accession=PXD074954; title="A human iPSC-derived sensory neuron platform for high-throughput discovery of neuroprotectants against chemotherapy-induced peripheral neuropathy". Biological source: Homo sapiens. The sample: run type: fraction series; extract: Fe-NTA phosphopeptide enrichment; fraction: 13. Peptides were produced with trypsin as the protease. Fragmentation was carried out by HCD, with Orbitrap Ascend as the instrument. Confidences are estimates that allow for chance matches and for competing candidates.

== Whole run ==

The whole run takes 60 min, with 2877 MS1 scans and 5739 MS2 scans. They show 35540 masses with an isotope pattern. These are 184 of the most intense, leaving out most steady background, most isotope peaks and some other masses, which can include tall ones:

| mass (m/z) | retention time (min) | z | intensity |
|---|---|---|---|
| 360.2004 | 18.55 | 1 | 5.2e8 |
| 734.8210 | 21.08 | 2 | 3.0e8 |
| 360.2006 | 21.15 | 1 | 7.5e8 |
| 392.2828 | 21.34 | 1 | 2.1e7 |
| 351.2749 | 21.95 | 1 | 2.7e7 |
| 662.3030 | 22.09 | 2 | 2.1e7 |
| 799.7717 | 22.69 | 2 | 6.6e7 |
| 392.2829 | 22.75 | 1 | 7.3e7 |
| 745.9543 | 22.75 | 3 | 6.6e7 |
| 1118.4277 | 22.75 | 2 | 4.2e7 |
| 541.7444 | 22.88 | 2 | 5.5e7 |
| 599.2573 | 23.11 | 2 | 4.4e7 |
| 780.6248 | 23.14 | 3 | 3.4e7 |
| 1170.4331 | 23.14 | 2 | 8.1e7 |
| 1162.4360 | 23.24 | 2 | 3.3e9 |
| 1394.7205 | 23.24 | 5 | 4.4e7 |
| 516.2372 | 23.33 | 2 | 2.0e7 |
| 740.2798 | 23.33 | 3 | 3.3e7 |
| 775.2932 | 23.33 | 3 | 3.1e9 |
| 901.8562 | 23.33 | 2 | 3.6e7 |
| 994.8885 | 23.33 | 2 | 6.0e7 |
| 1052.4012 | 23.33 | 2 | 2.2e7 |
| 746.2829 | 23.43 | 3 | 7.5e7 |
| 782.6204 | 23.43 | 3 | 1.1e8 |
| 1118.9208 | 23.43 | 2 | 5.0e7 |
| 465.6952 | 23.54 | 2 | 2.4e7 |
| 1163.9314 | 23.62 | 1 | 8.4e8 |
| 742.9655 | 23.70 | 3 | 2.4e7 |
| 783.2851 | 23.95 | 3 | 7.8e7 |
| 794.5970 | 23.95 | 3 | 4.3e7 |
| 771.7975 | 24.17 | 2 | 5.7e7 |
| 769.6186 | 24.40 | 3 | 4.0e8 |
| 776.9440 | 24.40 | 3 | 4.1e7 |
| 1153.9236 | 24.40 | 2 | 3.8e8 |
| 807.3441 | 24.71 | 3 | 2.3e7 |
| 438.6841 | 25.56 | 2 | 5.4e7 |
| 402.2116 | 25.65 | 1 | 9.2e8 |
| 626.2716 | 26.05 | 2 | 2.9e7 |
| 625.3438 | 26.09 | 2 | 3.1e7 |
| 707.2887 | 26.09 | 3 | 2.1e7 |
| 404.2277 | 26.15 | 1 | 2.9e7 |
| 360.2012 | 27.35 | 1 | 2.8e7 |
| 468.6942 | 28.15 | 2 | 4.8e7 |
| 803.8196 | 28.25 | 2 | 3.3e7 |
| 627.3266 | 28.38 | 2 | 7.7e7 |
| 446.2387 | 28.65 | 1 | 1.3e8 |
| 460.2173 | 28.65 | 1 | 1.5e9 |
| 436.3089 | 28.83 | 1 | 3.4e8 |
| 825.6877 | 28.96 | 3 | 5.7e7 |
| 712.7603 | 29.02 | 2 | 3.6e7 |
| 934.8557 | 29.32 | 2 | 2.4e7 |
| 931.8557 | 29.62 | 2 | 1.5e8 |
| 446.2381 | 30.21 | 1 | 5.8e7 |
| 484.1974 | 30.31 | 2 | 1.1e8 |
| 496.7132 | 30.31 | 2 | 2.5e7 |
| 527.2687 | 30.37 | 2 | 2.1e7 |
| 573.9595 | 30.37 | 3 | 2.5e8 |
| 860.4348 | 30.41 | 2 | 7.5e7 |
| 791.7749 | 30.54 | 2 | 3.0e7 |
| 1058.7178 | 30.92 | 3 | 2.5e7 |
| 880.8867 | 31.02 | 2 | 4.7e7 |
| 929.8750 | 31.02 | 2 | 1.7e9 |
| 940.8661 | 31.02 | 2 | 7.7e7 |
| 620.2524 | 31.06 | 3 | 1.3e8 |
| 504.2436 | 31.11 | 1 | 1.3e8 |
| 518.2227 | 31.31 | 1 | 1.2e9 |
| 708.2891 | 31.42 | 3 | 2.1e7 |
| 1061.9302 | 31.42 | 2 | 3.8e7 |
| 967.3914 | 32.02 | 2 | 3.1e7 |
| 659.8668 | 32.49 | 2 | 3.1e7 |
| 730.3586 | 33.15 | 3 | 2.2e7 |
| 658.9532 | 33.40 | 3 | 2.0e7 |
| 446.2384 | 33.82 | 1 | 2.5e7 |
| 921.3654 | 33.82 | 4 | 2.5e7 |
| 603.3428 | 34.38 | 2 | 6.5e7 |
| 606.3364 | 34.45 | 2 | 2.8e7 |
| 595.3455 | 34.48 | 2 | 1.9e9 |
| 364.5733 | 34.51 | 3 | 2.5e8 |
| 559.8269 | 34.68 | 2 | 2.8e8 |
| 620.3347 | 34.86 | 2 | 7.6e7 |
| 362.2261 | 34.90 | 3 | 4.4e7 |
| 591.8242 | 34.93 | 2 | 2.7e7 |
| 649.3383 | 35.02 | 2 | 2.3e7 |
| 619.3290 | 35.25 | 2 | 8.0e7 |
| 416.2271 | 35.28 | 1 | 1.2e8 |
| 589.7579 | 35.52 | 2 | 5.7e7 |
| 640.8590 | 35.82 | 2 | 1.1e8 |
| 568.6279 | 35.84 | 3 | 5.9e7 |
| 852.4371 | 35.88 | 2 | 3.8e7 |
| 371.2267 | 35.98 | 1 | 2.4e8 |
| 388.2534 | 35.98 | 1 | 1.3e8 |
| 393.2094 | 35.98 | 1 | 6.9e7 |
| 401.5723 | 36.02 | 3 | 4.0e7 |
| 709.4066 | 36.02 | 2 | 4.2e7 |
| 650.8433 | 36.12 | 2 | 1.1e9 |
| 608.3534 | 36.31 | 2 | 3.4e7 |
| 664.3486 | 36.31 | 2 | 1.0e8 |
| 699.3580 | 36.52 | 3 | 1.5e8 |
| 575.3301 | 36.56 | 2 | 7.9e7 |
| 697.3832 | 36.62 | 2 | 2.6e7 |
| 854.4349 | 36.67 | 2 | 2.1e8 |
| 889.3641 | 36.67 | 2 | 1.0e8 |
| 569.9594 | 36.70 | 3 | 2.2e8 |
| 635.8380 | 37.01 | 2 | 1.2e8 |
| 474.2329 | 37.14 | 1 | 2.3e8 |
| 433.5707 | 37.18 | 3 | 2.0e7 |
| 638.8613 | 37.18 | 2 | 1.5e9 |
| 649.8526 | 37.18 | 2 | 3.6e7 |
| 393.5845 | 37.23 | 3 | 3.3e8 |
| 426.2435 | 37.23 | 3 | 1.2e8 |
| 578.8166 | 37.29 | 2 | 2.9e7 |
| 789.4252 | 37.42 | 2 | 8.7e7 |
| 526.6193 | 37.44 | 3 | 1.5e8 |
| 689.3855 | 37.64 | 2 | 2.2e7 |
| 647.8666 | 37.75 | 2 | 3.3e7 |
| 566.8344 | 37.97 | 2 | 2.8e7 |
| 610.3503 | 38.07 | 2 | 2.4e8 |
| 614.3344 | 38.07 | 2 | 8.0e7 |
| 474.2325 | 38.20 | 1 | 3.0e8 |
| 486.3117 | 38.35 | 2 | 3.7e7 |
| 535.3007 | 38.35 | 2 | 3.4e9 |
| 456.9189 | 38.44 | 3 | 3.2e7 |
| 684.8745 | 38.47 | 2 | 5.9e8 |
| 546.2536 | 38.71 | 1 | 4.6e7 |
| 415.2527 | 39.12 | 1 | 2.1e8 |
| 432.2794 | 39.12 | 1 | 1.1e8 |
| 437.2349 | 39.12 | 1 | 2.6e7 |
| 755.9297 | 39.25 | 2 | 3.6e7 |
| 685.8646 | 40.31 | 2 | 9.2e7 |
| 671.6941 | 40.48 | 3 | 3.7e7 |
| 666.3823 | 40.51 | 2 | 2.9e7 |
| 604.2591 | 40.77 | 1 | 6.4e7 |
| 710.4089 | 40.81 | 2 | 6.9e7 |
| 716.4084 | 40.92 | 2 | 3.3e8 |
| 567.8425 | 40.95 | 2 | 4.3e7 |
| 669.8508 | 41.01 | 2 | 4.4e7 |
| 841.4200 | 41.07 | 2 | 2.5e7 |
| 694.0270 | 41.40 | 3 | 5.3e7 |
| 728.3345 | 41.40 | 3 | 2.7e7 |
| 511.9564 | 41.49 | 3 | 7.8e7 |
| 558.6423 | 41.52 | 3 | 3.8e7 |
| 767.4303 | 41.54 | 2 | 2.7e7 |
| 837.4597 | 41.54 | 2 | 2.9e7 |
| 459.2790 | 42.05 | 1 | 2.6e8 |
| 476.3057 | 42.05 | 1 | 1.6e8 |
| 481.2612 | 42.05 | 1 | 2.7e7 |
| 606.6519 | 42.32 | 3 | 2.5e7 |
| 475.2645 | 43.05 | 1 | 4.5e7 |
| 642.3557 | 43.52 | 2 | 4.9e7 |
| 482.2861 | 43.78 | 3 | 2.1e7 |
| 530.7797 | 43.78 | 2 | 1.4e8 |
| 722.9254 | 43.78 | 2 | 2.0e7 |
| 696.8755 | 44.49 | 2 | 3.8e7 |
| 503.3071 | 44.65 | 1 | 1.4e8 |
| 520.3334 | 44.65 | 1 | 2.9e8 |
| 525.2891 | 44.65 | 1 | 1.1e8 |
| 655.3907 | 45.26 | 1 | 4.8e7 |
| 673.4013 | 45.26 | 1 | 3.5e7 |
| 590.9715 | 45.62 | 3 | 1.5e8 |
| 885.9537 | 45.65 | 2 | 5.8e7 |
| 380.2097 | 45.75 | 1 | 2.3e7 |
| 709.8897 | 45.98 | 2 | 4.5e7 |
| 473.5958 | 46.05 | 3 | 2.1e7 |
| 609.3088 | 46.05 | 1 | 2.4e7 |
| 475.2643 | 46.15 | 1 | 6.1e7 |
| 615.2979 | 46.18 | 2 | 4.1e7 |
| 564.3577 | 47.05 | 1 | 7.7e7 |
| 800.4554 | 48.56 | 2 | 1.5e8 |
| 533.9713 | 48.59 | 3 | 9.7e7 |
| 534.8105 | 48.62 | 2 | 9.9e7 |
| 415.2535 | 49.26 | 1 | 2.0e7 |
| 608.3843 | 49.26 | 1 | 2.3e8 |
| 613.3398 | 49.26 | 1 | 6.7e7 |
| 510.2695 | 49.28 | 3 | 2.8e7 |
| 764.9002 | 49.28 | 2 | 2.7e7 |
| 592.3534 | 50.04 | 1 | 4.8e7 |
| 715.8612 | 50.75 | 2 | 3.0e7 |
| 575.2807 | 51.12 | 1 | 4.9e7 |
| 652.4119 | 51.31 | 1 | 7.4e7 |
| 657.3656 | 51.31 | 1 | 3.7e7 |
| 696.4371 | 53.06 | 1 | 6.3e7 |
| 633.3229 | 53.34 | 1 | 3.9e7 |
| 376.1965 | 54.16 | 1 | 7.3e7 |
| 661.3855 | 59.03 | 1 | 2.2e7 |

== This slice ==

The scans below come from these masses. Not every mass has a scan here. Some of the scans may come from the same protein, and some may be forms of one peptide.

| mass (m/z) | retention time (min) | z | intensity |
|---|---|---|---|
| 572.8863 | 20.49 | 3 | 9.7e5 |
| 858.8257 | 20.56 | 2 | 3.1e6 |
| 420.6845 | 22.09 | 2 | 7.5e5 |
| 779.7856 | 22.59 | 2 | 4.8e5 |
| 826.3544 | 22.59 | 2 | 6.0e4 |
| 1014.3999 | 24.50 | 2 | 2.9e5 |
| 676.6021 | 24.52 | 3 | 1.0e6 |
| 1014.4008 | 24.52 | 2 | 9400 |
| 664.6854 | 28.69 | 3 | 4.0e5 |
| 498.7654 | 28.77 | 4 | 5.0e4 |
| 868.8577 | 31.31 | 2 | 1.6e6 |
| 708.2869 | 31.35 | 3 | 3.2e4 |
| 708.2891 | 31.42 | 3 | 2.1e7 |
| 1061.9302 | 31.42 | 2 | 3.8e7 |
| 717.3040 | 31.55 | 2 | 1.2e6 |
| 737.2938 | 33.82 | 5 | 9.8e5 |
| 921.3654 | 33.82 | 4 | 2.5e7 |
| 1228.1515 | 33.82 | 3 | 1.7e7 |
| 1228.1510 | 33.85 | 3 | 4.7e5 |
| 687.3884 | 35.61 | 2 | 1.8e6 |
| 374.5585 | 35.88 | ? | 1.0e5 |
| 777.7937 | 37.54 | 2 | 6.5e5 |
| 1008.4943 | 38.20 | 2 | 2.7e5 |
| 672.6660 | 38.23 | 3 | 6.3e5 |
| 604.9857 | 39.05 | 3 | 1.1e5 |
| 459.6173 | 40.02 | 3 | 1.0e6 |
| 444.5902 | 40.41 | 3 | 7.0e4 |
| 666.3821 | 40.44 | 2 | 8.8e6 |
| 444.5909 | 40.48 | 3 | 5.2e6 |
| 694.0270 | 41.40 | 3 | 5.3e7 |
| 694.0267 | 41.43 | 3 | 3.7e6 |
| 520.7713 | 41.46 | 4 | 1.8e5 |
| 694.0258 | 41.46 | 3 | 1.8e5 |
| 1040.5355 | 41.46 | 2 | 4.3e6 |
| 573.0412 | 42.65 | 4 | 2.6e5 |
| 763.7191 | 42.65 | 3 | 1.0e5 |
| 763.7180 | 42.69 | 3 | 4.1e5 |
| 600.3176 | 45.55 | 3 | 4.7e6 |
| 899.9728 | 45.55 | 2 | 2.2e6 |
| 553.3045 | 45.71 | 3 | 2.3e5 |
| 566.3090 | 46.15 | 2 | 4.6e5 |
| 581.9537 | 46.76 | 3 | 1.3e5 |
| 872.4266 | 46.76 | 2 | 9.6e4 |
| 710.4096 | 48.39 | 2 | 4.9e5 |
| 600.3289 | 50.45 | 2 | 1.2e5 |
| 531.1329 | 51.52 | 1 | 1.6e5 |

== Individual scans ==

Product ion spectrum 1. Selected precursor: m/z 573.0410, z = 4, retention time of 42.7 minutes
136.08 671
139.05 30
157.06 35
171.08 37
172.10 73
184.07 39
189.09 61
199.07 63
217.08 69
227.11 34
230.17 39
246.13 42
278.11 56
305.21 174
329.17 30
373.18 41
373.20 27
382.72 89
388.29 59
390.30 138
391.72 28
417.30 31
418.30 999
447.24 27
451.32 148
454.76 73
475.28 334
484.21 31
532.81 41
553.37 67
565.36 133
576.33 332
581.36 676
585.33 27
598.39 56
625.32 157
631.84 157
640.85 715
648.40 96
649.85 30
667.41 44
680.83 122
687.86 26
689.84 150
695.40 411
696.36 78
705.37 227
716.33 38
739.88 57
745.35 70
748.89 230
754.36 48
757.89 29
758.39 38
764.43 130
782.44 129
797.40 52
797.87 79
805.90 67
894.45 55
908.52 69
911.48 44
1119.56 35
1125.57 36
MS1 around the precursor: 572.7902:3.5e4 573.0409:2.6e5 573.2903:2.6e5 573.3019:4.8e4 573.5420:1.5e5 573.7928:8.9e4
Peak annotations: 418.30 b1, 640.85 y8-H3PO4²⁺, 581.36 b2, 136.08 imm. Y, 695.40 b3, 576.33 y7-H3PO4²⁺, 748.89 y10-H3PO4²⁺, 705.37 y9-H3PO4²⁺, 305.21 tag ion, 625.32 y7²⁺, 689.84 y8²⁺, 451.32 y1, 390.30 a1, 565.36 y2, 764.43 b4-H2O, 782.44 b4, 680.83 y8-H2O²⁺, 648.40 y3-H3PO4, 797.87 y10²⁺, 454.76 y5-H3PO4²⁺, 745.35 y9-H2O²⁺, 217.08 SE internal, 908.52 y5-H3PO4, 553.37 a2, 805.90 y11-H3PO4²⁺, 199.07 SE-H2O internal, 189.09 SE-CO internal, 278.11 YN internal, 894.45 b5-NH3, 754.36 y9²⁺, 911.48 b5, 667.41 a3, 532.81 y6-H3PO4²⁺
Call: (tmtpro)-LYNSEESRPYT(ph)NK(tmtpro) (almost certain, 98%)
Protein: Cyclin-dependent kinase 12 (CDK12, Q9NYV4)

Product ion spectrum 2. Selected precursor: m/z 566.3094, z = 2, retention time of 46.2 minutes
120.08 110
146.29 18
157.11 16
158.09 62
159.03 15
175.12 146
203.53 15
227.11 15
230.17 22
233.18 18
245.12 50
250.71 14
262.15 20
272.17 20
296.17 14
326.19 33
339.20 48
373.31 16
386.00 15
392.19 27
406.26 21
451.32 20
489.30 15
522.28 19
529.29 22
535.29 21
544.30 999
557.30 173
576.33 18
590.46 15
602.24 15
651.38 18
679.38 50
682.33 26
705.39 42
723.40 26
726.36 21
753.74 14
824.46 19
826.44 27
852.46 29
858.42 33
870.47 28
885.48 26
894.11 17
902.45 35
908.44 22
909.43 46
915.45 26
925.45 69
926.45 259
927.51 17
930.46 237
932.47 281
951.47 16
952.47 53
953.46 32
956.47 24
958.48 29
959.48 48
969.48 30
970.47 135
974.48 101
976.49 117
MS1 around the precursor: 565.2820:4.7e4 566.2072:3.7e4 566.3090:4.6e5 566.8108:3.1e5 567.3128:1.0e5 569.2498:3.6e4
Peak annotations: 557.30 p-H2O²⁺, 175.12 y1, 120.08 imm. F, 158.09 y1-NH3, 245.12 y2-NH3, 705.39 b4-H2O, 852.46 b5-H2O, 870.47 b5, 392.19 y3-NH3, 723.40 b4, 406.26 b1, 726.36 y6, 262.15 y2, 576.33 b3, 157.11 y1-H2O, 489.30 b2-H2O
Call: (tmtpro)-TTS(-h2o)FFSR (about even, 60%); alternatively (tmtpro)-TT(-h2o)SFFSR (less likely, 30%)
Same sequence; the site is what is uncertain.
Protein: FERM domain-containing protein 8 (FRMD8, Q9BZ67)

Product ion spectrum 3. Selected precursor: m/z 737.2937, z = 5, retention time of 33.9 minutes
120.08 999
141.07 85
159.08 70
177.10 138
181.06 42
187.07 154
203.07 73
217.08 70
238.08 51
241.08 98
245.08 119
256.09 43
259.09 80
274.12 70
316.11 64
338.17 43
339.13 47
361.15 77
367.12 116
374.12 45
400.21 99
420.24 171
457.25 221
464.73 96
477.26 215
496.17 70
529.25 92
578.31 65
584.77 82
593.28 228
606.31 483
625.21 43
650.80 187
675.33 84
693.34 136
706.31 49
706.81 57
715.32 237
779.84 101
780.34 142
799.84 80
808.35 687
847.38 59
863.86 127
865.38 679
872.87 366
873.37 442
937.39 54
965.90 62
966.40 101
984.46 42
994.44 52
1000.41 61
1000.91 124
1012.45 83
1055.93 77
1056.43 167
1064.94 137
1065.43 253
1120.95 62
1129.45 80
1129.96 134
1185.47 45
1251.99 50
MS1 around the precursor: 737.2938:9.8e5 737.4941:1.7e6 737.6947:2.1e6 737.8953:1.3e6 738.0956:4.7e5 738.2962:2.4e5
Peak annotations: 120.08 imm. F, 865.38 b6, 606.31 b3, 873.37 y16²⁺+i, 872.87 y16²⁺, 1065.43 y20-H3PO4²⁺+i, 715.32 y13²⁺, 593.28 y11²⁺, 457.25 y5, 477.26 b2, 650.80 y12²⁺, 420.24 b1, 187.07 GE internal, 780.34 y14²⁺+i, 1064.94 y20-H3PO4²⁺, 693.34 b4, 1129.96 y21-H3PO4²⁺+i, 863.86 y16-H2O²⁺, 1000.91 y19-H3PO4²⁺+i, 245.08 DE internal, 779.84 y14²⁺, 966.40 y18²⁺+i, 400.21 y8²⁺, 241.08 EE-H2O internal, 464.73 y9²⁺, 529.25 y10²⁺, 675.33 b4-H2O, 1012.45 b7, 584.77 y11-NH3²⁺, 799.84 y15-NH3²⁺, 1129.45 y21-H3PO4²⁺, 259.09 EE internal, 203.07 SD internal, 217.08 ES internal, 159.08 GE-CO internal, 578.31 a3, 316.11 ADE internal, 965.90 y18²⁺, 1000.41 y19-H3PO4²⁺, 847.38 b6-H2O, 706.81 y13-H2O²⁺+i, 937.39 y17²⁺, 994.44 b7-H2O, 706.31 y13-H2O²⁺, 374.12 DEE internal, 984.46 a7
Call: (tmtpro)-DGESDGFADEEES(ph)GEEGEEDQEEGREPGAGR (almost certain, 99%)
Protein: Nestin (NES, P48681)

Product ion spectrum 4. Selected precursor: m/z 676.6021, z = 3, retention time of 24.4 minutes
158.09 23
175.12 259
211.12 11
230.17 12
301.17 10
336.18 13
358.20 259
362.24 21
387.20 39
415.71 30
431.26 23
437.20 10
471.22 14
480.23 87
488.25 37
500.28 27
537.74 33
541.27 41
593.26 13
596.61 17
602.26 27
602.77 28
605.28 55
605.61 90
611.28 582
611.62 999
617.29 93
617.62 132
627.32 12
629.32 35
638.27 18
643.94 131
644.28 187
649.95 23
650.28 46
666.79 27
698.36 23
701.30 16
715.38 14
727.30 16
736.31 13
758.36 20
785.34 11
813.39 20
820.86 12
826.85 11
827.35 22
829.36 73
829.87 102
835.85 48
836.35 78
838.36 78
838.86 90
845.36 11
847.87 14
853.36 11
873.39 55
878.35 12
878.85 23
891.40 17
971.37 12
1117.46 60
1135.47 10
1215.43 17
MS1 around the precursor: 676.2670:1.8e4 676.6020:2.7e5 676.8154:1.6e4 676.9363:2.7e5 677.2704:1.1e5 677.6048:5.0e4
Peak annotations: 358.20 y6²⁺, 175.12 y1, 644.28 p-H3PO4³⁺+i, 643.94 p-H3PO4³⁺, 480.23 y8²⁺, 387.20 y3, 488.25 y4, 537.74 y9²⁺, 415.71 y7²⁺, 602.77 y10²⁺+i, 666.79 y11²⁺, 602.26 y10²⁺, 698.36 y6-NH3, 158.09 y1-NH3, 878.85 b13-H3PO4²⁺+i, 431.26 b2-H3PO4, 362.24 b1, 813.39 y7-NH3, 1215.43 b8-H3PO4, 701.30 y12-H3PO4²⁺, 727.30 b4-H3PO4, 471.22 y4-NH3, 715.38 y6, 593.26 y10-H2O²⁺, 627.32 y5-NH3, 971.37 b6-H3PO4, 878.35 b13-H3PO4²⁺
Call: (tmtpro)-GS(ph)S(ph)EEDEDARTPDR (almost certain, 99%)
Protein: LEM domain-containing protein 2 (LEMD2, Q8NC56)

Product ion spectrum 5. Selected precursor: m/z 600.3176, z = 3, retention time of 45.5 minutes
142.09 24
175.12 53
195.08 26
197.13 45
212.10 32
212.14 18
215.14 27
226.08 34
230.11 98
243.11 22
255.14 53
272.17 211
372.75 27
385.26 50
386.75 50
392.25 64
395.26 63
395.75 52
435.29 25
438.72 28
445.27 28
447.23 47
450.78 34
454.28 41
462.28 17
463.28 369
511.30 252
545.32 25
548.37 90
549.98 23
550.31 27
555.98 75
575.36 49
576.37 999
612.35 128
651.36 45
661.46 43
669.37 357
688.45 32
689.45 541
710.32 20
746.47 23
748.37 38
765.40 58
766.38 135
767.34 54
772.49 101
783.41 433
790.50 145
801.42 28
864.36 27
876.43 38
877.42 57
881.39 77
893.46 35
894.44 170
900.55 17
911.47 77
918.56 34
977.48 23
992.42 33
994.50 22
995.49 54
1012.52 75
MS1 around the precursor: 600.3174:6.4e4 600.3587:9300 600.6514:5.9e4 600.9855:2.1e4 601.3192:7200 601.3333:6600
Peak annotations: 576.37 b3, 689.45 b4, 783.41 y8-H3PO4, 463.28 b2, 669.37 y7-H3PO4, 511.30 y5-H3PO4, 272.17 y2, 790.50 b5, 612.35 y6-H3PO4, 772.49 b5-H2O, 230.11 TQ internal, 548.37 a3, 881.39 y8, 911.47 y9-H3PO4, 1012.52 y10-H3PO4, 392.25 b1, 767.34 y7, 255.14 y2-NH3, 175.12 y1, 385.26 y3, 197.13 LT-H2O internal, 661.46 a4, 454.28 y4-H3PO4, 918.56 b6, 992.42 y9-NH3, 212.10 TQ-H2O internal, 445.27 b2-H2O, 215.14 LT internal, 864.36 y8-NH3, 435.29 a2, 243.11 QN internal, 710.32 y6, 900.55 b6-H2O
Call: (tmtpro)-SALLTQNGTGS(ph)LPR (almost certain, 99%)
Protein: Pleckstrin homology-like domain family B member 1 (PHLDB1, Q86UU1)

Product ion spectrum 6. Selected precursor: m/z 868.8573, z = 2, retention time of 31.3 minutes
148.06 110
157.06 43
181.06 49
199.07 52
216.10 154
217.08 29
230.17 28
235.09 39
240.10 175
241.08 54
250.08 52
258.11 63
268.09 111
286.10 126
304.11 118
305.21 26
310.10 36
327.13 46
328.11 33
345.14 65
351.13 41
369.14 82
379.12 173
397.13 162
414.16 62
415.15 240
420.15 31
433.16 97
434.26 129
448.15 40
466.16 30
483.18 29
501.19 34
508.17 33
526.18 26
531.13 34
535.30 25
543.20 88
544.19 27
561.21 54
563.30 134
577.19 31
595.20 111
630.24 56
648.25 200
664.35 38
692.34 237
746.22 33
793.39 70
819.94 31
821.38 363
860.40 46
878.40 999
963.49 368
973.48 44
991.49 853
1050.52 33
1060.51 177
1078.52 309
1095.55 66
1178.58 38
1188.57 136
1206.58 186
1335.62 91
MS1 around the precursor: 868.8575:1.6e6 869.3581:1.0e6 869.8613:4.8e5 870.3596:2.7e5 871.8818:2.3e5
Peak annotations: 878.40 b5, 991.49 b6, 963.49 a6, 821.38 b4, 1078.52 b7, 692.34 b3, 648.25 y6-H3PO4, 1206.58 b8, 1060.51 b7-H2O, 240.10 QE-H2O internal, 216.10 SQ internal, 1188.57 b8-H2O, 563.30 b2, 434.26 b1, 304.11 y3-H3PO4, 148.06 y1, 433.16 y4-H3PO4, 1335.62 b9, 793.39 a4, 345.14 SQE internal, 258.11 QE internal, 561.21 y5-H3PO4, 860.40 b5-H2O, 327.13 SQE-H2O internal, 973.48 b6-H2O, 1178.58 a8, 664.35 a3, 531.13 y4, 1050.52 a7, 746.22 y6, 217.08 y2-H3PO4, 305.21 tag ion, 535.30 a2
Call: (tmtpro)-EEEEGISQESS(ph)E (more likely than not, 65%); alternatively (tmtpro)-EEEEGISQES(ph)SE (less likely, 30%)
Same sequence; the site is what is uncertain.
Protein: High mobility group protein HMG-I/HMG-Y (HMGA1, P17096)

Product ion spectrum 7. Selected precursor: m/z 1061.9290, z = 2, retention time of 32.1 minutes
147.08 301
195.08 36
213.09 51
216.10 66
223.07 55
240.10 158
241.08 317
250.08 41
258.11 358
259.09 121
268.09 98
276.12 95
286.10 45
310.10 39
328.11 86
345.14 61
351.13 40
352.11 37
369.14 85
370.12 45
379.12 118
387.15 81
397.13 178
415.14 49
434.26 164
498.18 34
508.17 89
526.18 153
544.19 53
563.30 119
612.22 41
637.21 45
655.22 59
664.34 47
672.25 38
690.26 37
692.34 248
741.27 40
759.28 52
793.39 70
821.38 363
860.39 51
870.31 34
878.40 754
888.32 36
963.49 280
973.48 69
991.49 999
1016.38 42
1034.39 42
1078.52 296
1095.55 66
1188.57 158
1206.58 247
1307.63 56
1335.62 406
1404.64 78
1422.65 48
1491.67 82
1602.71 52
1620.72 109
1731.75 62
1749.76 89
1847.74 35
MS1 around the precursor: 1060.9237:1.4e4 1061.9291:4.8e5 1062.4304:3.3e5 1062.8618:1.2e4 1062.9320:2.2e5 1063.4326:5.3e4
Peak annotations: 991.49 b6, 878.40 b5, 1335.62 b9, 821.38 b4, 258.11 y2-H2O, 147.08 y1, 1078.52 b7, 963.49 a6, 692.34 b3, 1206.58 b8, 434.26 b1, 1188.57 b8-H2O, 259.09 y2-NH3, 563.30 b2, 1620.72 b12-H3PO4, 276.12 y2, 1749.76 b13-H3PO4, 1491.67 b11-H3PO4, 387.15 y3-H2O, 1404.64 b10-H2O, 793.39 a4, 973.48 b6-H2O, 216.10 SQ internal, 345.14 SQE internal, 1307.63 a9, 860.39 b5-H2O, 1422.65 b10, 664.34 a3, 1034.39 y9-H3PO4, 690.26 y6-H3PO4, 1847.74 b13
Call: (tmtpro)-EEEEGISQESS(ph)EEEQ (highly likely, 90%); alternatively (tmtpro)-EEEEGISQES(ph)SEEEQ (less likely, 5%)
Same sequence; the site is what is uncertain.
Protein: High mobility group protein HMG-I/HMG-Y (HMGA1, P17096)

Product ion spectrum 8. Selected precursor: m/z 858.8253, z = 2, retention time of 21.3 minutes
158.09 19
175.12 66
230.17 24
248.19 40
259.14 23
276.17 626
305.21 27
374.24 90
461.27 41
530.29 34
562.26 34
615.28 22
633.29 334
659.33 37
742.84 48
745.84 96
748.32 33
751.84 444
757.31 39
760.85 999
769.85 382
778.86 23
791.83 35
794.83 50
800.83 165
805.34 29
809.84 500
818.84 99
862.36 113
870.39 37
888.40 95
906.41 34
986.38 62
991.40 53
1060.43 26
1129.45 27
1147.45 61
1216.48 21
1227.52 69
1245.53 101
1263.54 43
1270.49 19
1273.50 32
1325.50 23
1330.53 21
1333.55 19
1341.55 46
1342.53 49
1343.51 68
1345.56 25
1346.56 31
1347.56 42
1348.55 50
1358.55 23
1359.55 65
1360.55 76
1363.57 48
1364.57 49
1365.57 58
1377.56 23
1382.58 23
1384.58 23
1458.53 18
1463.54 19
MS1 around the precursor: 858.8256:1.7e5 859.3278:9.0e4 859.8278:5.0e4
Peak annotations: 276.17 y2, 809.84 p-H3PO4²⁺, 633.29 y6, 862.36 y9, 1343.51 b11-H3PO4, 175.12 y1, 986.38 b7-H3PO4, 1147.45 y12-H3PO4, 991.40 y10, 461.27 b2-H3PO4, 757.31 b4-H3PO4, 562.26 y5, 748.32 y7, 805.34 y8, 305.21 tag ion, 1060.43 y11-H3PO4, 259.14 y2-NH3, 615.28 y6-H2O, 158.09 y1-NH3
Call: (tmtpro)-S(ph)SS(ph)EGGDAGNDTR (highly likely, 95%)
Protein: Hepatoma-derived growth factor-related protein 3 (HDGFL3, Q9Y3E1)

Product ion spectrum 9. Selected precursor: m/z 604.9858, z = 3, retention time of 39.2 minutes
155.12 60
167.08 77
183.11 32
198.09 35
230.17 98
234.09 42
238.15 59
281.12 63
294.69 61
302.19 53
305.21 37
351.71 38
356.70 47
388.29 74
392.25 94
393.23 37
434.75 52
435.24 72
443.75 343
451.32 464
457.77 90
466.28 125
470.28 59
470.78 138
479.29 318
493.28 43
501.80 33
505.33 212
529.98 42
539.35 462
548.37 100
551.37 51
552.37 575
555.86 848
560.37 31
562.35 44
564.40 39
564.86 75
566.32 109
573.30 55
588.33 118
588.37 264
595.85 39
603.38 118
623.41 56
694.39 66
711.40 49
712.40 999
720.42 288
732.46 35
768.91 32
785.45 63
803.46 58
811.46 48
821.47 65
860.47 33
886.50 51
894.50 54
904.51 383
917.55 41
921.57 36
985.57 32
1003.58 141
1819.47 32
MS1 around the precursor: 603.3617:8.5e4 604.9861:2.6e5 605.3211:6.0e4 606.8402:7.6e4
Peak annotations: 712.40 y3, 552.37 y2, 451.32 y1, 904.51 b6-H3PO4, 720.42 b4, 588.37 b3-H2O, 505.33 b2, 1003.58 b7-H3PO4, 392.25 b1, 694.39 y3-H2O, 821.47 b5, 803.46 b5-H2O, 894.50 y5-H3PO4, 811.46 y4, 356.70 y3²⁺, 305.21 tag ion
Call: (tmtpro)-SITNTT(ph)VC(cam)TK(tmtpro) (highly likely, 95%)
Protein: Splicing factor 1 (SF1, Q15637)

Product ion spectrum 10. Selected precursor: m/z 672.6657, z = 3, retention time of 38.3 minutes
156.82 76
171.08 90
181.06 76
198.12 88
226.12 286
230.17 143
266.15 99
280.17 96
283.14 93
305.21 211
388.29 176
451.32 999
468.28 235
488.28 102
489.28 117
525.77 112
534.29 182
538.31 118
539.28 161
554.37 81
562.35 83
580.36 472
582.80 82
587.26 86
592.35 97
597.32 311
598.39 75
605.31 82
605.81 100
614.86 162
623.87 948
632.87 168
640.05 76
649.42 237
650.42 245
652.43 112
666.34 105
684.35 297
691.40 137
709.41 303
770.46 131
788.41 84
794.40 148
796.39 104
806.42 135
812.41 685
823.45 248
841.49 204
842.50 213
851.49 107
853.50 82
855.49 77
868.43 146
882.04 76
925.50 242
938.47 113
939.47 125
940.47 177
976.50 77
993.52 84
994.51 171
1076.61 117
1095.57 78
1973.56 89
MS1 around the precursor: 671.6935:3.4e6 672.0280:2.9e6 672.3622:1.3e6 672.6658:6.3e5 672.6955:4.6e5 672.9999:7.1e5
Peak annotations: 451.32 y1, 812.41 b4, 580.36 y2, 597.32 b2, 709.41 y3, 684.35 b3, 823.45 y4, 925.50 b5, 468.28 b1, 305.21 tag ion, 994.51 b6-H3PO4, 794.40 b4-H2O, 691.40 y3-H2O, 806.42 y4-NH3, 666.34 b3-H2O, 993.52 y6-H3PO4, 562.35 y2-H2O, 1095.57 b7-H3PO4
Call: (tmtpro)-YESQLS(ph)TNEEK(tmtpro) (highly likely, 90%); alternatively (tmtpro)-YESQLST(ph)NEEK(tmtpro) (less likely, 10%)
Same sequence; the site is what is uncertain.
Protein: Zinc transporter ZIP6 (SLC39A6, Q13433)

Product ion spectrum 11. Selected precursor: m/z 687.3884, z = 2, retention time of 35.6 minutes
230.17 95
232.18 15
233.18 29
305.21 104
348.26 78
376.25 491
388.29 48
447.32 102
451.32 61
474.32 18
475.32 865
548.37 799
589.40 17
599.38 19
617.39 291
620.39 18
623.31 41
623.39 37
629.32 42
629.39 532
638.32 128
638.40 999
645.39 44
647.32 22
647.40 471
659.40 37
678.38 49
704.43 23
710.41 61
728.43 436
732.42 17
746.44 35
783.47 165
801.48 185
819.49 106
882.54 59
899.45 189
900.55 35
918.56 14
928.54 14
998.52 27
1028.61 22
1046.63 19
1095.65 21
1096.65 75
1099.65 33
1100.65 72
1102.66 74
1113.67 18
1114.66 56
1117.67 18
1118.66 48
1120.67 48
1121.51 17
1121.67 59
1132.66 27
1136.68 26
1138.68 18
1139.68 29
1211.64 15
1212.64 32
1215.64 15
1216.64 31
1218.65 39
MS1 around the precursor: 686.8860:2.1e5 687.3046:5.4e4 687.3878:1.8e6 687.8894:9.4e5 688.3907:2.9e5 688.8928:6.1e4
Peak annotations: 638.40 p-H3PO4²⁺, 475.32 b2, 548.37 y2, 376.25 b1, 728.43 b5-H3PO4, 617.39 y3-H3PO4, 899.45 y5, 801.48 y5-H3PO4, 305.21 tag ion, 447.32 a2, 348.26 a1, 451.32 y1, 678.38 p-H2O²⁺, 659.40 b4, 900.55 y6-H3PO4, 998.52 y6, 704.43 y4-H3PO4
Call: (tmtpro)-AVPSS(ph)PK(tmtpro) (almost certain, 99%)
Protein: BAG family molecular chaperone regulator 3 (BAG3, O95817)

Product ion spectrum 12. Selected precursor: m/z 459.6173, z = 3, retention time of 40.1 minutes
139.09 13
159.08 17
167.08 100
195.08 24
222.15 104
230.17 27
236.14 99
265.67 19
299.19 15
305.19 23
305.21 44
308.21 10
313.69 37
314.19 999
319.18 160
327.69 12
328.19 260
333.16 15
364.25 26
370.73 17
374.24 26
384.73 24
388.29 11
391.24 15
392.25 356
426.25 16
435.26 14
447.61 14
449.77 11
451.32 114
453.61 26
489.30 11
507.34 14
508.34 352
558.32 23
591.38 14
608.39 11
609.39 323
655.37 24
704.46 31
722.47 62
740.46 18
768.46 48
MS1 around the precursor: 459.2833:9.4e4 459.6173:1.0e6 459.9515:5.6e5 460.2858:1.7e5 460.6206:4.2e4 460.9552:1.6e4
Peak annotations: 392.25 b1, 508.34 y2, 609.39 y3, 451.32 y1, 722.47 y4, 768.46 b5, 305.21 tag ion, 704.46 y4-H2O, 364.25 a1, 453.61 p-H2O³⁺, 655.37 b4, 558.32 b3, 740.46 a5, 591.38 y3-H2O, 489.30 b2
Call: (tmtpro)-SPS(-h2o)PLTGK(tmtpro) (highly likely, 85%)
Protein: Signal-induced proliferation-associated 1-like protein 2 (SIPA1L2, Q9P2F8)

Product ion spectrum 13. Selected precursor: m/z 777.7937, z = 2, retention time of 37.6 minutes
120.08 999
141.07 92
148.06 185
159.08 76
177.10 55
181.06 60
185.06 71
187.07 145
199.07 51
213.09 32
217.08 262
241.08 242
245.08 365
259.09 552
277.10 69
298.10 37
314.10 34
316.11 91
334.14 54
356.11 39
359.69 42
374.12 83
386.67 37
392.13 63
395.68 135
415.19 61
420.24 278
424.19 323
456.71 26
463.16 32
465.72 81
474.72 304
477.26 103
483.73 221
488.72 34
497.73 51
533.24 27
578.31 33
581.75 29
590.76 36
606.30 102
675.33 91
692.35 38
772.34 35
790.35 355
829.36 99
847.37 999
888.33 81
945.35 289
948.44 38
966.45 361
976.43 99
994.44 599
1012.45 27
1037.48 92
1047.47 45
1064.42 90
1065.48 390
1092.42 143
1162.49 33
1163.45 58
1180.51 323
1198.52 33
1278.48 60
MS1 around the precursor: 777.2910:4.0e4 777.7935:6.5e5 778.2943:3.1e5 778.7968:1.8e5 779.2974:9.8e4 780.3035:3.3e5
Relative to scan 3, the neutral mass is about 2127.86 Da lighter. The peaks in common include scan 3's b1, b2 and b3.
Peak annotations: 847.37 b6-H3PO4, 120.08 imm. F, 994.44 b7-H3PO4, 259.09 y2-H2O, 1065.48 b8-H3PO4, 245.08 DE internal, 790.35 b5-H3PO4, 1180.51 b9-H3PO4, 945.35 b6, 420.24 b1, 217.08 DE-CO internal, 148.06 y1, 187.07 GE internal, 1092.42 b7, 477.26 b2, 606.30 b3, 316.11 ADE internal, 675.33 b4-H3PO4, 1064.42 a7, 374.12 y3-H2O, 888.33 b5, 159.08 GE-CO internal, 277.10 y2, 392.13 y3, 1278.48 b9, 1163.45 b8, 334.14 FAD internal, 298.10 ADE-H2O internal, 578.31 a3, 463.16 y4
Call: (tmtpro)-DGES(ph)DGFADEE (almost certain, 99%)
Protein: Nestin (NES, P48681)

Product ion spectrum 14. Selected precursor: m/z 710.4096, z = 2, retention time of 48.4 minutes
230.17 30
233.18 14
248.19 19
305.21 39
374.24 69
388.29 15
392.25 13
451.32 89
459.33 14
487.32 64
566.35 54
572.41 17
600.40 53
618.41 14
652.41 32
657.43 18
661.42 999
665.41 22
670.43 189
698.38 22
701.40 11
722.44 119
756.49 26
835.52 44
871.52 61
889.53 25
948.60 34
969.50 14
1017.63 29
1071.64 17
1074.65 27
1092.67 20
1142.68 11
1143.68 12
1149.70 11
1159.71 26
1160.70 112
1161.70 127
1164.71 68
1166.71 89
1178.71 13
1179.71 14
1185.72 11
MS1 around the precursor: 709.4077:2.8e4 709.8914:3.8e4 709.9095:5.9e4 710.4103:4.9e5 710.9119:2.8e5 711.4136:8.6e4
Peak annotations: 661.42 p-H3PO4²⁺, 722.44 y4, 451.32 y1, 487.32 b2-H3PO4, 871.52 b6-H3PO4, 566.35 y2, 600.40 b3-H3PO4, 835.52 y5, 305.21 tag ion, 948.60 y6, 756.49 b5-H3PO4, 698.38 b3, 665.41 y3, 657.43 b4-H3PO4, 969.50 b6, 701.40 p-H2O²⁺
Call: (tmtpro)-S(ph)LIGVDK(tmtpro) (almost certain, 99%)
Protein: Rab11 family-interacting protein 5 (RAB11FIP5, Q9BXF6)

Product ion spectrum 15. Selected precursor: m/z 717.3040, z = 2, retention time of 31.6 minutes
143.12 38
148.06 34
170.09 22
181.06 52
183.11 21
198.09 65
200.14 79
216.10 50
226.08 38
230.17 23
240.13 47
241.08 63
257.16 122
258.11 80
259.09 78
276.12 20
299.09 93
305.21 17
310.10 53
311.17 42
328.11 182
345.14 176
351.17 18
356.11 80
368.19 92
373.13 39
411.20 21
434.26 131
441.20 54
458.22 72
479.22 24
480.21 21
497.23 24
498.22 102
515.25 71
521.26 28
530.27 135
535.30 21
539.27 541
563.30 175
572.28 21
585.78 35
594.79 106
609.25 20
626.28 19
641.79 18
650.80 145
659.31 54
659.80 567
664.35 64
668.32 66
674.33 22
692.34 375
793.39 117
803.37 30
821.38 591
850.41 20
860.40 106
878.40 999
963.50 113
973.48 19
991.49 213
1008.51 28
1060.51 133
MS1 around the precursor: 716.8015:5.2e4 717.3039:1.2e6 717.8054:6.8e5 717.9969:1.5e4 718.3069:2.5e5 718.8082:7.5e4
Compared with scan 7, the neutral mass is about 689.25 Da lighter. Shared peaks include that scan's b1, b2, b3, b4, b5 and b6.
Peak annotations: 878.40 b5, 821.38 b4, 692.34 b3, 991.49 b6, 345.14 y3-H3PO4, 563.30 b2, 1060.51 b7-H3PO4, 434.26 b1, 793.39 a4, 963.50 a6, 860.40 b5-H2O, 258.11 y2-H2O, 259.09 y2-NH3, 458.22 y4-H3PO4, 515.25 y5-H3PO4, 668.32 p-H3PO4²⁺, 664.35 a3, 148.06 y1, 803.37 b4-H2O, 674.33 b3-H2O, 535.30 a2, 276.12 y2, 850.41 a5, 973.48 b6-H2O, 305.21 tag ion
Call: (tmtpro)-EEEEGIS(ph)QE (almost certain, 99%)
Protein: High mobility group protein HMG-I/HMG-Y (HMGA1, P17096)

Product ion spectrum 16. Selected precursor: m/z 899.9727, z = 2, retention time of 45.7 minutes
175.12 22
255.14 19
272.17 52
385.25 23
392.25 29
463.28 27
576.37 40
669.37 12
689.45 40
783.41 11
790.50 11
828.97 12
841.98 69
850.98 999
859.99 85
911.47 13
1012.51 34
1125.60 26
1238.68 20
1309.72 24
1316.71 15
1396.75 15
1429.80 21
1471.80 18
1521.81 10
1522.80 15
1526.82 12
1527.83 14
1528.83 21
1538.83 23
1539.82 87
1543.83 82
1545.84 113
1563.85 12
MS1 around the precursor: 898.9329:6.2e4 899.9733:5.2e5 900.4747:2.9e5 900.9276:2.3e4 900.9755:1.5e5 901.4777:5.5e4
The same neutral mass as scan 5, at another charge and at about the same time. The peaks in common include that scan's b1, b2, b3, b4, b5, y1, y2 and y3.
Peak annotations: 850.98 p-H3PO4²⁺, 272.17 y2, 576.37 b3, 689.45 b4, 1012.51 y10-H3PO4, 392.25 b1, 463.28 b2, 1125.60 y11-H3PO4, 1309.72 y13-H3PO4, 385.25 y3, 175.12 y1, 1429.80 b12-H3PO4, 1238.68 y12-H3PO4, 255.14 y2-NH3, 1316.71 b11-H3PO4, 911.47 y9-H3PO4, 669.37 y7-H3PO4, 790.50 b5, 783.41 y8-H3PO4
Call: (tmtpro)-SALLTQNGTGS(ph)LPR (more likely than not, 65%); alternatively (tmtpro)-SALLTQNGT(ph)GSLPR (less likely, 35%)
Same sequence; the site is what is uncertain.
Protein: Pleckstrin homology-like domain family B member 1 (PHLDB1, Q86UU1)

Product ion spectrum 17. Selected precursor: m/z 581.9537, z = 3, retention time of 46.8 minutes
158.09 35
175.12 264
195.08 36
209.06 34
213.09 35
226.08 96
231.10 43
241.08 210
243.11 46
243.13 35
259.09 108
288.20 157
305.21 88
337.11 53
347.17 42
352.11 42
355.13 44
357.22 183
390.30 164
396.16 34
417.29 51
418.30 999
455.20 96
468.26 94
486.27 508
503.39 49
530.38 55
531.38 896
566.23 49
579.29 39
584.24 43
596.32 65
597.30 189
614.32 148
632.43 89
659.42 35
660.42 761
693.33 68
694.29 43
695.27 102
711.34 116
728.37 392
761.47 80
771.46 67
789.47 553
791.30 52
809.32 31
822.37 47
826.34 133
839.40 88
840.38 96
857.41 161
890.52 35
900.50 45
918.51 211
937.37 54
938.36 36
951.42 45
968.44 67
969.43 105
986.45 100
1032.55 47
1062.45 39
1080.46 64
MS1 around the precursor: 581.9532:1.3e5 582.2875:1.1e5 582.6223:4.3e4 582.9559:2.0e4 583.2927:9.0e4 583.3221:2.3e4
Peak annotations: 418.30 b1, 531.38 b2, 660.42 b3, 789.47 b4, 486.27 y4-H3PO4, 728.37 y6-H3PO4, 175.12 y1, 918.51 b5, 241.08 EE-H2O internal, 357.22 y3-H3PO4, 390.30 a1, 857.41 y7-H3PO4, 288.20 y2, 614.32 y5-H3PO4, 826.34 y6, 259.09 EE internal, 695.27 y5-NH3, 986.45 y8-H3PO4, 455.20 y3, 632.43 a3, 305.21 tag ion, 761.47 a4, 771.46 b4-H2O, 937.37 y7-H2O, 503.39 a2, 566.23 y4-H2O, 1032.55 b6, 243.11 NQ internal, 900.50 b5-H2O, 584.24 y4, 694.29 y5-H2O, 231.10 EE-CO internal, 938.36 y7-NH3, 890.52 a5, 243.13 LE internal, 158.09 y1-NH3, 809.32 y6-NH3
Call: (tmtpro)-LLEEENQES(ph)LR (almost certain, 99%)
Protein: Nestin (NES, P48681)

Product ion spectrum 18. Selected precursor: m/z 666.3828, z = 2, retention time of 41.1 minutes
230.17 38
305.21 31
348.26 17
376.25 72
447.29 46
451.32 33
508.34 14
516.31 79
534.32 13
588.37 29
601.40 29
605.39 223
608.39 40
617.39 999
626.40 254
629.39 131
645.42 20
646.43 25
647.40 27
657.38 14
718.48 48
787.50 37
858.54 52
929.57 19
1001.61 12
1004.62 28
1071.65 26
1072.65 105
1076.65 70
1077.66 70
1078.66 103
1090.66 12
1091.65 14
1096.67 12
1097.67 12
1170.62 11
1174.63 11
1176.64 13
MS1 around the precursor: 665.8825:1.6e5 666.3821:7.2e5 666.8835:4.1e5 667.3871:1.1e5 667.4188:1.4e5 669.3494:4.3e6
Peak annotations: 617.39 p-H3PO4²⁺, 605.39 y3, 629.39 b4-H3PO4, 516.31 b3-H3PO4, 376.25 b1, 858.54 y6-H3PO4, 718.48 y4, 447.29 b2, 787.50 y5-H3PO4, 451.32 y1, 305.21 tag ion, 588.37 y3-NH3, 348.26 a1, 657.38 p-H2O²⁺, 508.34 y2
Call: (tmtpro)-AAS(ph)LPGK(tmtpro) (almost certain, 99%)
Protein: Transmembrane protein 131 (TMEM131, Q92545)

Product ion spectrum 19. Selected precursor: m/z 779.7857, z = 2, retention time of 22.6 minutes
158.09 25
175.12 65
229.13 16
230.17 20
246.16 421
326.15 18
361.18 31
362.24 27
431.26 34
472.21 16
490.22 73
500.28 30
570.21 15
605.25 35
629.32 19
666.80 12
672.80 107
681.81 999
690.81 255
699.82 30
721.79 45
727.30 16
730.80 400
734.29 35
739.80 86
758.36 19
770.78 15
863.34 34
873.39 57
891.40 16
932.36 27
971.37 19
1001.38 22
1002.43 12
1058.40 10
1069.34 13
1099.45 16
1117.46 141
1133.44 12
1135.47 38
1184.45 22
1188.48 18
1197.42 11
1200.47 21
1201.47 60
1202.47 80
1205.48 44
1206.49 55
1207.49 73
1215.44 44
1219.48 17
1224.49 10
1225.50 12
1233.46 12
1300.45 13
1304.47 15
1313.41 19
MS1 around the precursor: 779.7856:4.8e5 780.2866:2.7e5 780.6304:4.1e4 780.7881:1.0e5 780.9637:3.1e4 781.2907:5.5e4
Compared with scan 4, the neutral mass is about 469.23 Da lighter. The peaks in common include scan 4's b1 and y1. Moved by the same mass: scan 4's y6 to 246.16 (y2 here).
Peak annotations: 246.16 y2, 730.80 p-H3PO4²⁺, 490.22 y4, 175.12 y1, 1215.44 b8-H3PO4, 734.29 y6, 605.25 y5, 431.26 b2-H3PO4, 863.34 y7, 361.18 y3, 362.24 b1, 932.36 y8-H3PO4, 158.09 y1-NH3, 1313.41 b8, 971.37 b6-H3PO4, 229.13 y2-NH3, 727.30 b4-H3PO4, 472.21 y4-H2O, 770.78 p-H2O²⁺, 1069.34 b6
Call: (tmtpro)-GS(ph)S(ph)EEDEDAR (almost certain, 99%)
Protein: LEM domain-containing protein 2 (LEMD2, Q8NC56)

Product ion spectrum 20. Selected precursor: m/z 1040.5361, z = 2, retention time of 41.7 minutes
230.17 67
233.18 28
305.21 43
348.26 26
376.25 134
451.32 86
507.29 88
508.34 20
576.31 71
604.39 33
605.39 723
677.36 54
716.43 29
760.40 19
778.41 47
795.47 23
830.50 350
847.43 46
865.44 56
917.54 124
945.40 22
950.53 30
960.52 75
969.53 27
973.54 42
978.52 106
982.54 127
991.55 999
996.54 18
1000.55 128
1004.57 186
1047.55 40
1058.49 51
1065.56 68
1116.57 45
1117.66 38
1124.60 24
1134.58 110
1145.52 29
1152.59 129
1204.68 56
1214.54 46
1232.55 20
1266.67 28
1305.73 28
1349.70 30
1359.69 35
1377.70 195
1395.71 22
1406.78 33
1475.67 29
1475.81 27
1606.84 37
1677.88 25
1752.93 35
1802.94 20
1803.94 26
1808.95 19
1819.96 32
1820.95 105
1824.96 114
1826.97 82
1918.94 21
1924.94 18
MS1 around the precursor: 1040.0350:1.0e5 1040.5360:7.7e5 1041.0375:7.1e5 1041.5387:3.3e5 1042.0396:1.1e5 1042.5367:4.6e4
Peak annotations: 991.55 p-H3PO4²⁺, 605.39 y3, 830.50 y5, 1377.70 b11-H3PO4, 1004.57 y7, 376.25 b1, 1152.59 b9-H3PO4, 917.54 y6, 978.52 b7-H3PO4, 507.29 b2, 451.32 y1, 576.31 b3-H3PO4, 1065.56 b8-H3PO4, 865.44 b6-H3PO4, 1204.68 y9, 677.36 b4-H3PO4, 1058.49 b7-H2O, 778.41 b5-H3PO4, 305.21 tag ion, 1117.66 y8, 1606.84 y13-H3PO4, 1406.78 y11, 1145.52 b8-H2O, 1475.67 b11, 716.43 y4-NH3, 1305.73 y10, 1475.81 y12-H3PO4, 348.26 a1, 945.40 b6-H2O, 1232.55 b9-H2O, 508.34 y2
Call: (tmtpro)-AMS(ph)TTSISSPQPGK(tmtpro) (almost certain, 98%)
Protein: Drebrin-like protein (DBNL, Q9UJU6)

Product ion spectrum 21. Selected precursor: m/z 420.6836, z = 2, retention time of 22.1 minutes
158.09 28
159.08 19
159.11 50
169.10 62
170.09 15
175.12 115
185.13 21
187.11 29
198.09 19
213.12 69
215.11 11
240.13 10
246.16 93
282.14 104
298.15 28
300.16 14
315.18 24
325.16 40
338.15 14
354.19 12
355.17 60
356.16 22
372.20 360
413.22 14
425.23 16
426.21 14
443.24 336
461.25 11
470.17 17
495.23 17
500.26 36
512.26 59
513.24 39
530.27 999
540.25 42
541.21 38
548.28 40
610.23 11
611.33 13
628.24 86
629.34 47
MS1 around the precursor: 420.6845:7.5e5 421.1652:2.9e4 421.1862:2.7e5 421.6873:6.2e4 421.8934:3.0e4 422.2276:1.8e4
Peak annotations: 530.27 y6-H3PO4, 372.20 y4-H3PO4, 443.24 y5-H3PO4, 175.12 y1, 282.14 b3-H2O, 246.16 y2, 628.24 y6, 213.12 b2, 169.10 VS-H2O internal, 159.11 VS-CO internal, 629.34 y7-H3PO4, 541.21 y5, 187.11 VS internal, 158.09 y1-NH3, 315.18 y3-H3PO4, 185.13 a2, 159.08 SA internal, 470.17 y4, 300.16 b3, 610.23 y6-H2O
Call: (ac)-AVSAGS(ph)AR (almost certain, 99%)
Protein: Vitamin K-dependent gamma-carboxylase (GGCX, P38435)

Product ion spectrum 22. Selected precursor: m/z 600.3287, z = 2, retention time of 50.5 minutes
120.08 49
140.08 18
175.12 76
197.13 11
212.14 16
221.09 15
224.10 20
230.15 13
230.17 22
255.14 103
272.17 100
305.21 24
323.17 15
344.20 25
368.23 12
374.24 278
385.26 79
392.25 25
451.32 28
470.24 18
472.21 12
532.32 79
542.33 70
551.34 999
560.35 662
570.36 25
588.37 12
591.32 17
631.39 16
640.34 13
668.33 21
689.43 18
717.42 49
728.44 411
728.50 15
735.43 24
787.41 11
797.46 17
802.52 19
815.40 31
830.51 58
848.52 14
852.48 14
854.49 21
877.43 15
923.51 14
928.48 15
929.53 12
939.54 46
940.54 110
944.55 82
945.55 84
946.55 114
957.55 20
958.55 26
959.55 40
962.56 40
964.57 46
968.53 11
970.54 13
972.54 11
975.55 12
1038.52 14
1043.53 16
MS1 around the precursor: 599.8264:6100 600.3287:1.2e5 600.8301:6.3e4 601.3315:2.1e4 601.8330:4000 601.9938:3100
Peak annotations: 551.34 p-H3PO4²⁺, 728.44 y6, 255.14 y2-NH3, 272.17 y2, 385.26 y3, 532.32 y4, 175.12 y1, 830.51 b5-H3PO4, 120.08 imm. F, 717.42 b4-H3PO4, 815.40 b4, 570.36 b3-H3PO4, 344.20 PVF internal, 305.21 tag ion, 668.33 b3, 591.32 p-H2O²⁺, 631.39 y5, 928.48 b5, 640.34 a3, 368.23 y3-NH3, 472.21 b1, 787.41 a4, 197.13 PV internal
Call: (tmtpro)-S(ph)PVFLPR (almost certain, 99%)
Protein: Cyclin-dependent kinase 12 (CDK12, Q9NYV4)

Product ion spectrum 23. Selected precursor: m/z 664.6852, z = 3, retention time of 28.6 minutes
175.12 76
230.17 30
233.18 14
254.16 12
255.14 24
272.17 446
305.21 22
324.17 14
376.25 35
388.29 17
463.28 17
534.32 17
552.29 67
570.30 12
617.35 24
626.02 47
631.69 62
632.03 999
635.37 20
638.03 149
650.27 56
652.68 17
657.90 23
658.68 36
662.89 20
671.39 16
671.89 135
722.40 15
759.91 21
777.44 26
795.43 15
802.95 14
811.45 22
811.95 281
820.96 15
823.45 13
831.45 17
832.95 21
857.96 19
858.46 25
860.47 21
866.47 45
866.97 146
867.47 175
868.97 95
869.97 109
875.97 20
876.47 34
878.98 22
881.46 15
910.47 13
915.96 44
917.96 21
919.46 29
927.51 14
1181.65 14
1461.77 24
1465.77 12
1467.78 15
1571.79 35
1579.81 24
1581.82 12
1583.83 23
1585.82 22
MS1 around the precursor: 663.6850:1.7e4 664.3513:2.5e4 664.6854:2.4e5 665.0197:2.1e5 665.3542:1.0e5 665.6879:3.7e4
Peak annotations: 632.03 p-H3PO4³⁺, 272.17 y2, 811.95 b11-H3PO4²⁺, 671.89 b8²⁺, 175.12 y1, 552.29 y5-H3PO4, 650.27 y5, 658.68 p-H2O³⁺, 376.25 b1, 777.44 b10²⁺, 255.14 y2-NH3, 617.35 b4-H2O, 305.21 tag ion, 759.91 y12-H3PO4²⁺, 860.47 b12-H3PO4²⁺, 662.89 b8-H2O²⁺, 635.37 b4, 534.32 b3, 463.28 b2, 722.40 b5, 823.45 b6, 910.47 b7, 254.16 y2-H2O
Call: (tmtpro)-ASATSTSK(tmtpro)PNS(ph)PR (almost certain, 99%)
Protein: Ubiquitin carboxyl-terminal hydrolase 31 (USP31, Q70CQ4)

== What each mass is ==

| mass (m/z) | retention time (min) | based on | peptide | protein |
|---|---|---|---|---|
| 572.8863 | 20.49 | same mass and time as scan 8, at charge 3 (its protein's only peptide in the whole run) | (tmtpro)-S(ph)SS(ph)EGGDAGNDTR | HDGFL3 (rests on one peptide) |
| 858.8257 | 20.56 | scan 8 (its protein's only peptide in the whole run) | (tmtpro)-S(ph)SS(ph)EGGDAGNDTR | HDGFL3 (rests on one peptide) |
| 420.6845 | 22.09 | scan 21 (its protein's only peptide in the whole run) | (ac)-AVSAGS(ph)AR | GGCX (rests on one peptide) |
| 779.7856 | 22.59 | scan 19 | (tmtpro)-GS(ph)S(ph)EEDEDAR | LEMD2 |
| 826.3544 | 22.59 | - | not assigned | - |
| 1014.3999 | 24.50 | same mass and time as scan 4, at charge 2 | (tmtpro)-GS(ph)S(ph)EEDEDARTPDR | LEMD2 |
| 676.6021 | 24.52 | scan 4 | (tmtpro)-GS(ph)S(ph)EEDEDARTPDR | LEMD2 |
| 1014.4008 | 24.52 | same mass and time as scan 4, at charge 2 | (tmtpro)-GS(ph)S(ph)EEDEDARTPDR | LEMD2 |
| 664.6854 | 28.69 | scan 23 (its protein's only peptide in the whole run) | (tmtpro)-ASATSTSK(tmtpro)PNS(ph)PR | USP31 (rests on one peptide) |
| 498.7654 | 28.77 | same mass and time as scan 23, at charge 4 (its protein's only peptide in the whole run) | (tmtpro)-ASATSTSK(tmtpro)PNS(ph)PR | USP31 (rests on one peptide) |
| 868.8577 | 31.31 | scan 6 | (tmtpro)-EEEEGISQESS(ph)E (site uncertain) | HMGA1 |
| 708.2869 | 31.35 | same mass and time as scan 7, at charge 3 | (tmtpro)-EEEEGISQESS(ph)EEEQ (site uncertain) | HMGA1 |
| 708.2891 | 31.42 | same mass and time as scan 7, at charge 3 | (tmtpro)-EEEEGISQESS(ph)EEEQ (site uncertain) | HMGA1 |
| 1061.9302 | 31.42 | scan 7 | (tmtpro)-EEEEGISQESS(ph)EEEQ (site uncertain) | HMGA1 |
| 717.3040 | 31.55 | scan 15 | (tmtpro)-EEEEGIS(ph)QE | HMGA1 |
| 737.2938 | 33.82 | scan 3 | (tmtpro)-DGESDGFADEEES(ph)GEEGEEDQEEGREPGAGR | NES |
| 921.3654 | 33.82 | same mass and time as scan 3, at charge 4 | (tmtpro)-DGESDGFADEEES(ph)GEEGEEDQEEGREPGAGR | NES |
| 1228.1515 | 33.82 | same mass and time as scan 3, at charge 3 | (tmtpro)-DGESDGFADEEES(ph)GEEGEEDQEEGREPGAGR | NES |
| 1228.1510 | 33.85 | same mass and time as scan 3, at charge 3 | (tmtpro)-DGESDGFADEEES(ph)GEEGEEDQEEGREPGAGR | NES |
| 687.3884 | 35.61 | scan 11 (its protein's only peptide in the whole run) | (tmtpro)-AVPSS(ph)PK(tmtpro) | BAG3 (rests on one peptide) |
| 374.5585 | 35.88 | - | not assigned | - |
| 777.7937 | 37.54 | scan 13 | (tmtpro)-DGES(ph)DGFADEE | NES |
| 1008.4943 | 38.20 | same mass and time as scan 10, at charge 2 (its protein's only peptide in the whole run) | (tmtpro)-YESQLS(ph)TNEEK(tmtpro) (site uncertain) | SLC39A6 (rests on one peptide) |
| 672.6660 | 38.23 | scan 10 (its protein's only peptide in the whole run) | (tmtpro)-YESQLS(ph)TNEEK(tmtpro) (site uncertain) | SLC39A6 (rests on one peptide) |
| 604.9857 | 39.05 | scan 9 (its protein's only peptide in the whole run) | (tmtpro)-SITNTT(ph)VC(cam)TK(tmtpro) | SF1 (rests on one peptide) |
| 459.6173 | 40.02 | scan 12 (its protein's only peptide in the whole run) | (tmtpro)-SPS(-h2o)PLTGK(tmtpro) | SIPA1L2 (rests on one peptide) |
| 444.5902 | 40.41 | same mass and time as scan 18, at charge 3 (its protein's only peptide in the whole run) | (tmtpro)-AAS(ph)LPGK(tmtpro) | TMEM131 (rests on one peptide) |
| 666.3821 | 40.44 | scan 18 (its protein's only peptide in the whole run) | (tmtpro)-AAS(ph)LPGK(tmtpro) | TMEM131 (rests on one peptide) |
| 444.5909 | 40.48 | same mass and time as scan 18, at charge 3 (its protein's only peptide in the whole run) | (tmtpro)-AAS(ph)LPGK(tmtpro) | TMEM131 (rests on one peptide) |
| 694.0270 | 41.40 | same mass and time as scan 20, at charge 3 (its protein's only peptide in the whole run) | (tmtpro)-AMS(ph)TTSISSPQPGK(tmtpro) | DBNL (rests on one peptide) |
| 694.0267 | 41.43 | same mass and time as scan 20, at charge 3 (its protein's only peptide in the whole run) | (tmtpro)-AMS(ph)TTSISSPQPGK(tmtpro) | DBNL (rests on one peptide) |
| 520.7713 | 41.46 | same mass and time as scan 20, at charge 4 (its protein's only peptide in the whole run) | (tmtpro)-AMS(ph)TTSISSPQPGK(tmtpro) | DBNL (rests on one peptide) |
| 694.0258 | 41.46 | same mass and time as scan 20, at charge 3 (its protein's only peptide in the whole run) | (tmtpro)-AMS(ph)TTSISSPQPGK(tmtpro) | DBNL (rests on one peptide) |
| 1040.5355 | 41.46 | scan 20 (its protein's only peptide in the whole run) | (tmtpro)-AMS(ph)TTSISSPQPGK(tmtpro) | DBNL (rests on one peptide) |
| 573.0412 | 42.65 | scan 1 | (tmtpro)-LYNSEESRPYT(ph)NK(tmtpro) | CDK12 |
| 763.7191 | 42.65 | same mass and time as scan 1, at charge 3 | (tmtpro)-LYNSEESRPYT(ph)NK(tmtpro) | CDK12 |
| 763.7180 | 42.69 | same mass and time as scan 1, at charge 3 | (tmtpro)-LYNSEESRPYT(ph)NK(tmtpro) | CDK12 |
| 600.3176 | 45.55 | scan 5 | (tmtpro)-SALLTQNGTGS(ph)LPR | PHLDB1 |
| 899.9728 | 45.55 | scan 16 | (tmtpro)-SALLTQNGTGS(ph)LPR (site uncertain) | PHLDB1 |
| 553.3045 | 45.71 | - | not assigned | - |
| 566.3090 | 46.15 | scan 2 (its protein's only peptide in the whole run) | (tmtpro)-TTS(-h2o)FFSR (site uncertain) | FRMD8 (rests on one peptide) |
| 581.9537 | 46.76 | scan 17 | (tmtpro)-LLEEENQES(ph)LR | NES |
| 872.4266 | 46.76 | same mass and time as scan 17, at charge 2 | (tmtpro)-LLEEENQES(ph)LR | NES |
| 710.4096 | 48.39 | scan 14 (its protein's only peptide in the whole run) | (tmtpro)-S(ph)LIGVDK(tmtpro) | RAB11FIP5 (rests on one peptide) |
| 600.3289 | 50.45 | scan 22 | (tmtpro)-S(ph)PVFLPR | CDK12 |
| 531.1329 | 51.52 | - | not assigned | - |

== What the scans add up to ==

- Scans 1 and 22: 2 peptides of Cyclin-dependent kinase 12 (CDK12, Q9NYV4). These scans cover residues 423-429 and 883-895 of its 1490 residues.
- Scans 3, 13 and 17: 3 peptides of Nestin (NES, P48681). These scans cover residues 883-893 and 1406-1436 of its 1621 residues.
- Scans 4 and 19: 2 peptides of LEM domain-containing protein 2 (LEMD2, Q8NC56). These scans cover residues 137-150 of its 503 residues.
- Scans 6, 7 and 15: 3 peptides of High mobility group protein HMG-I/HMG-Y (HMGA1, P17096). These scans cover residues 93-107 of its 107 residues.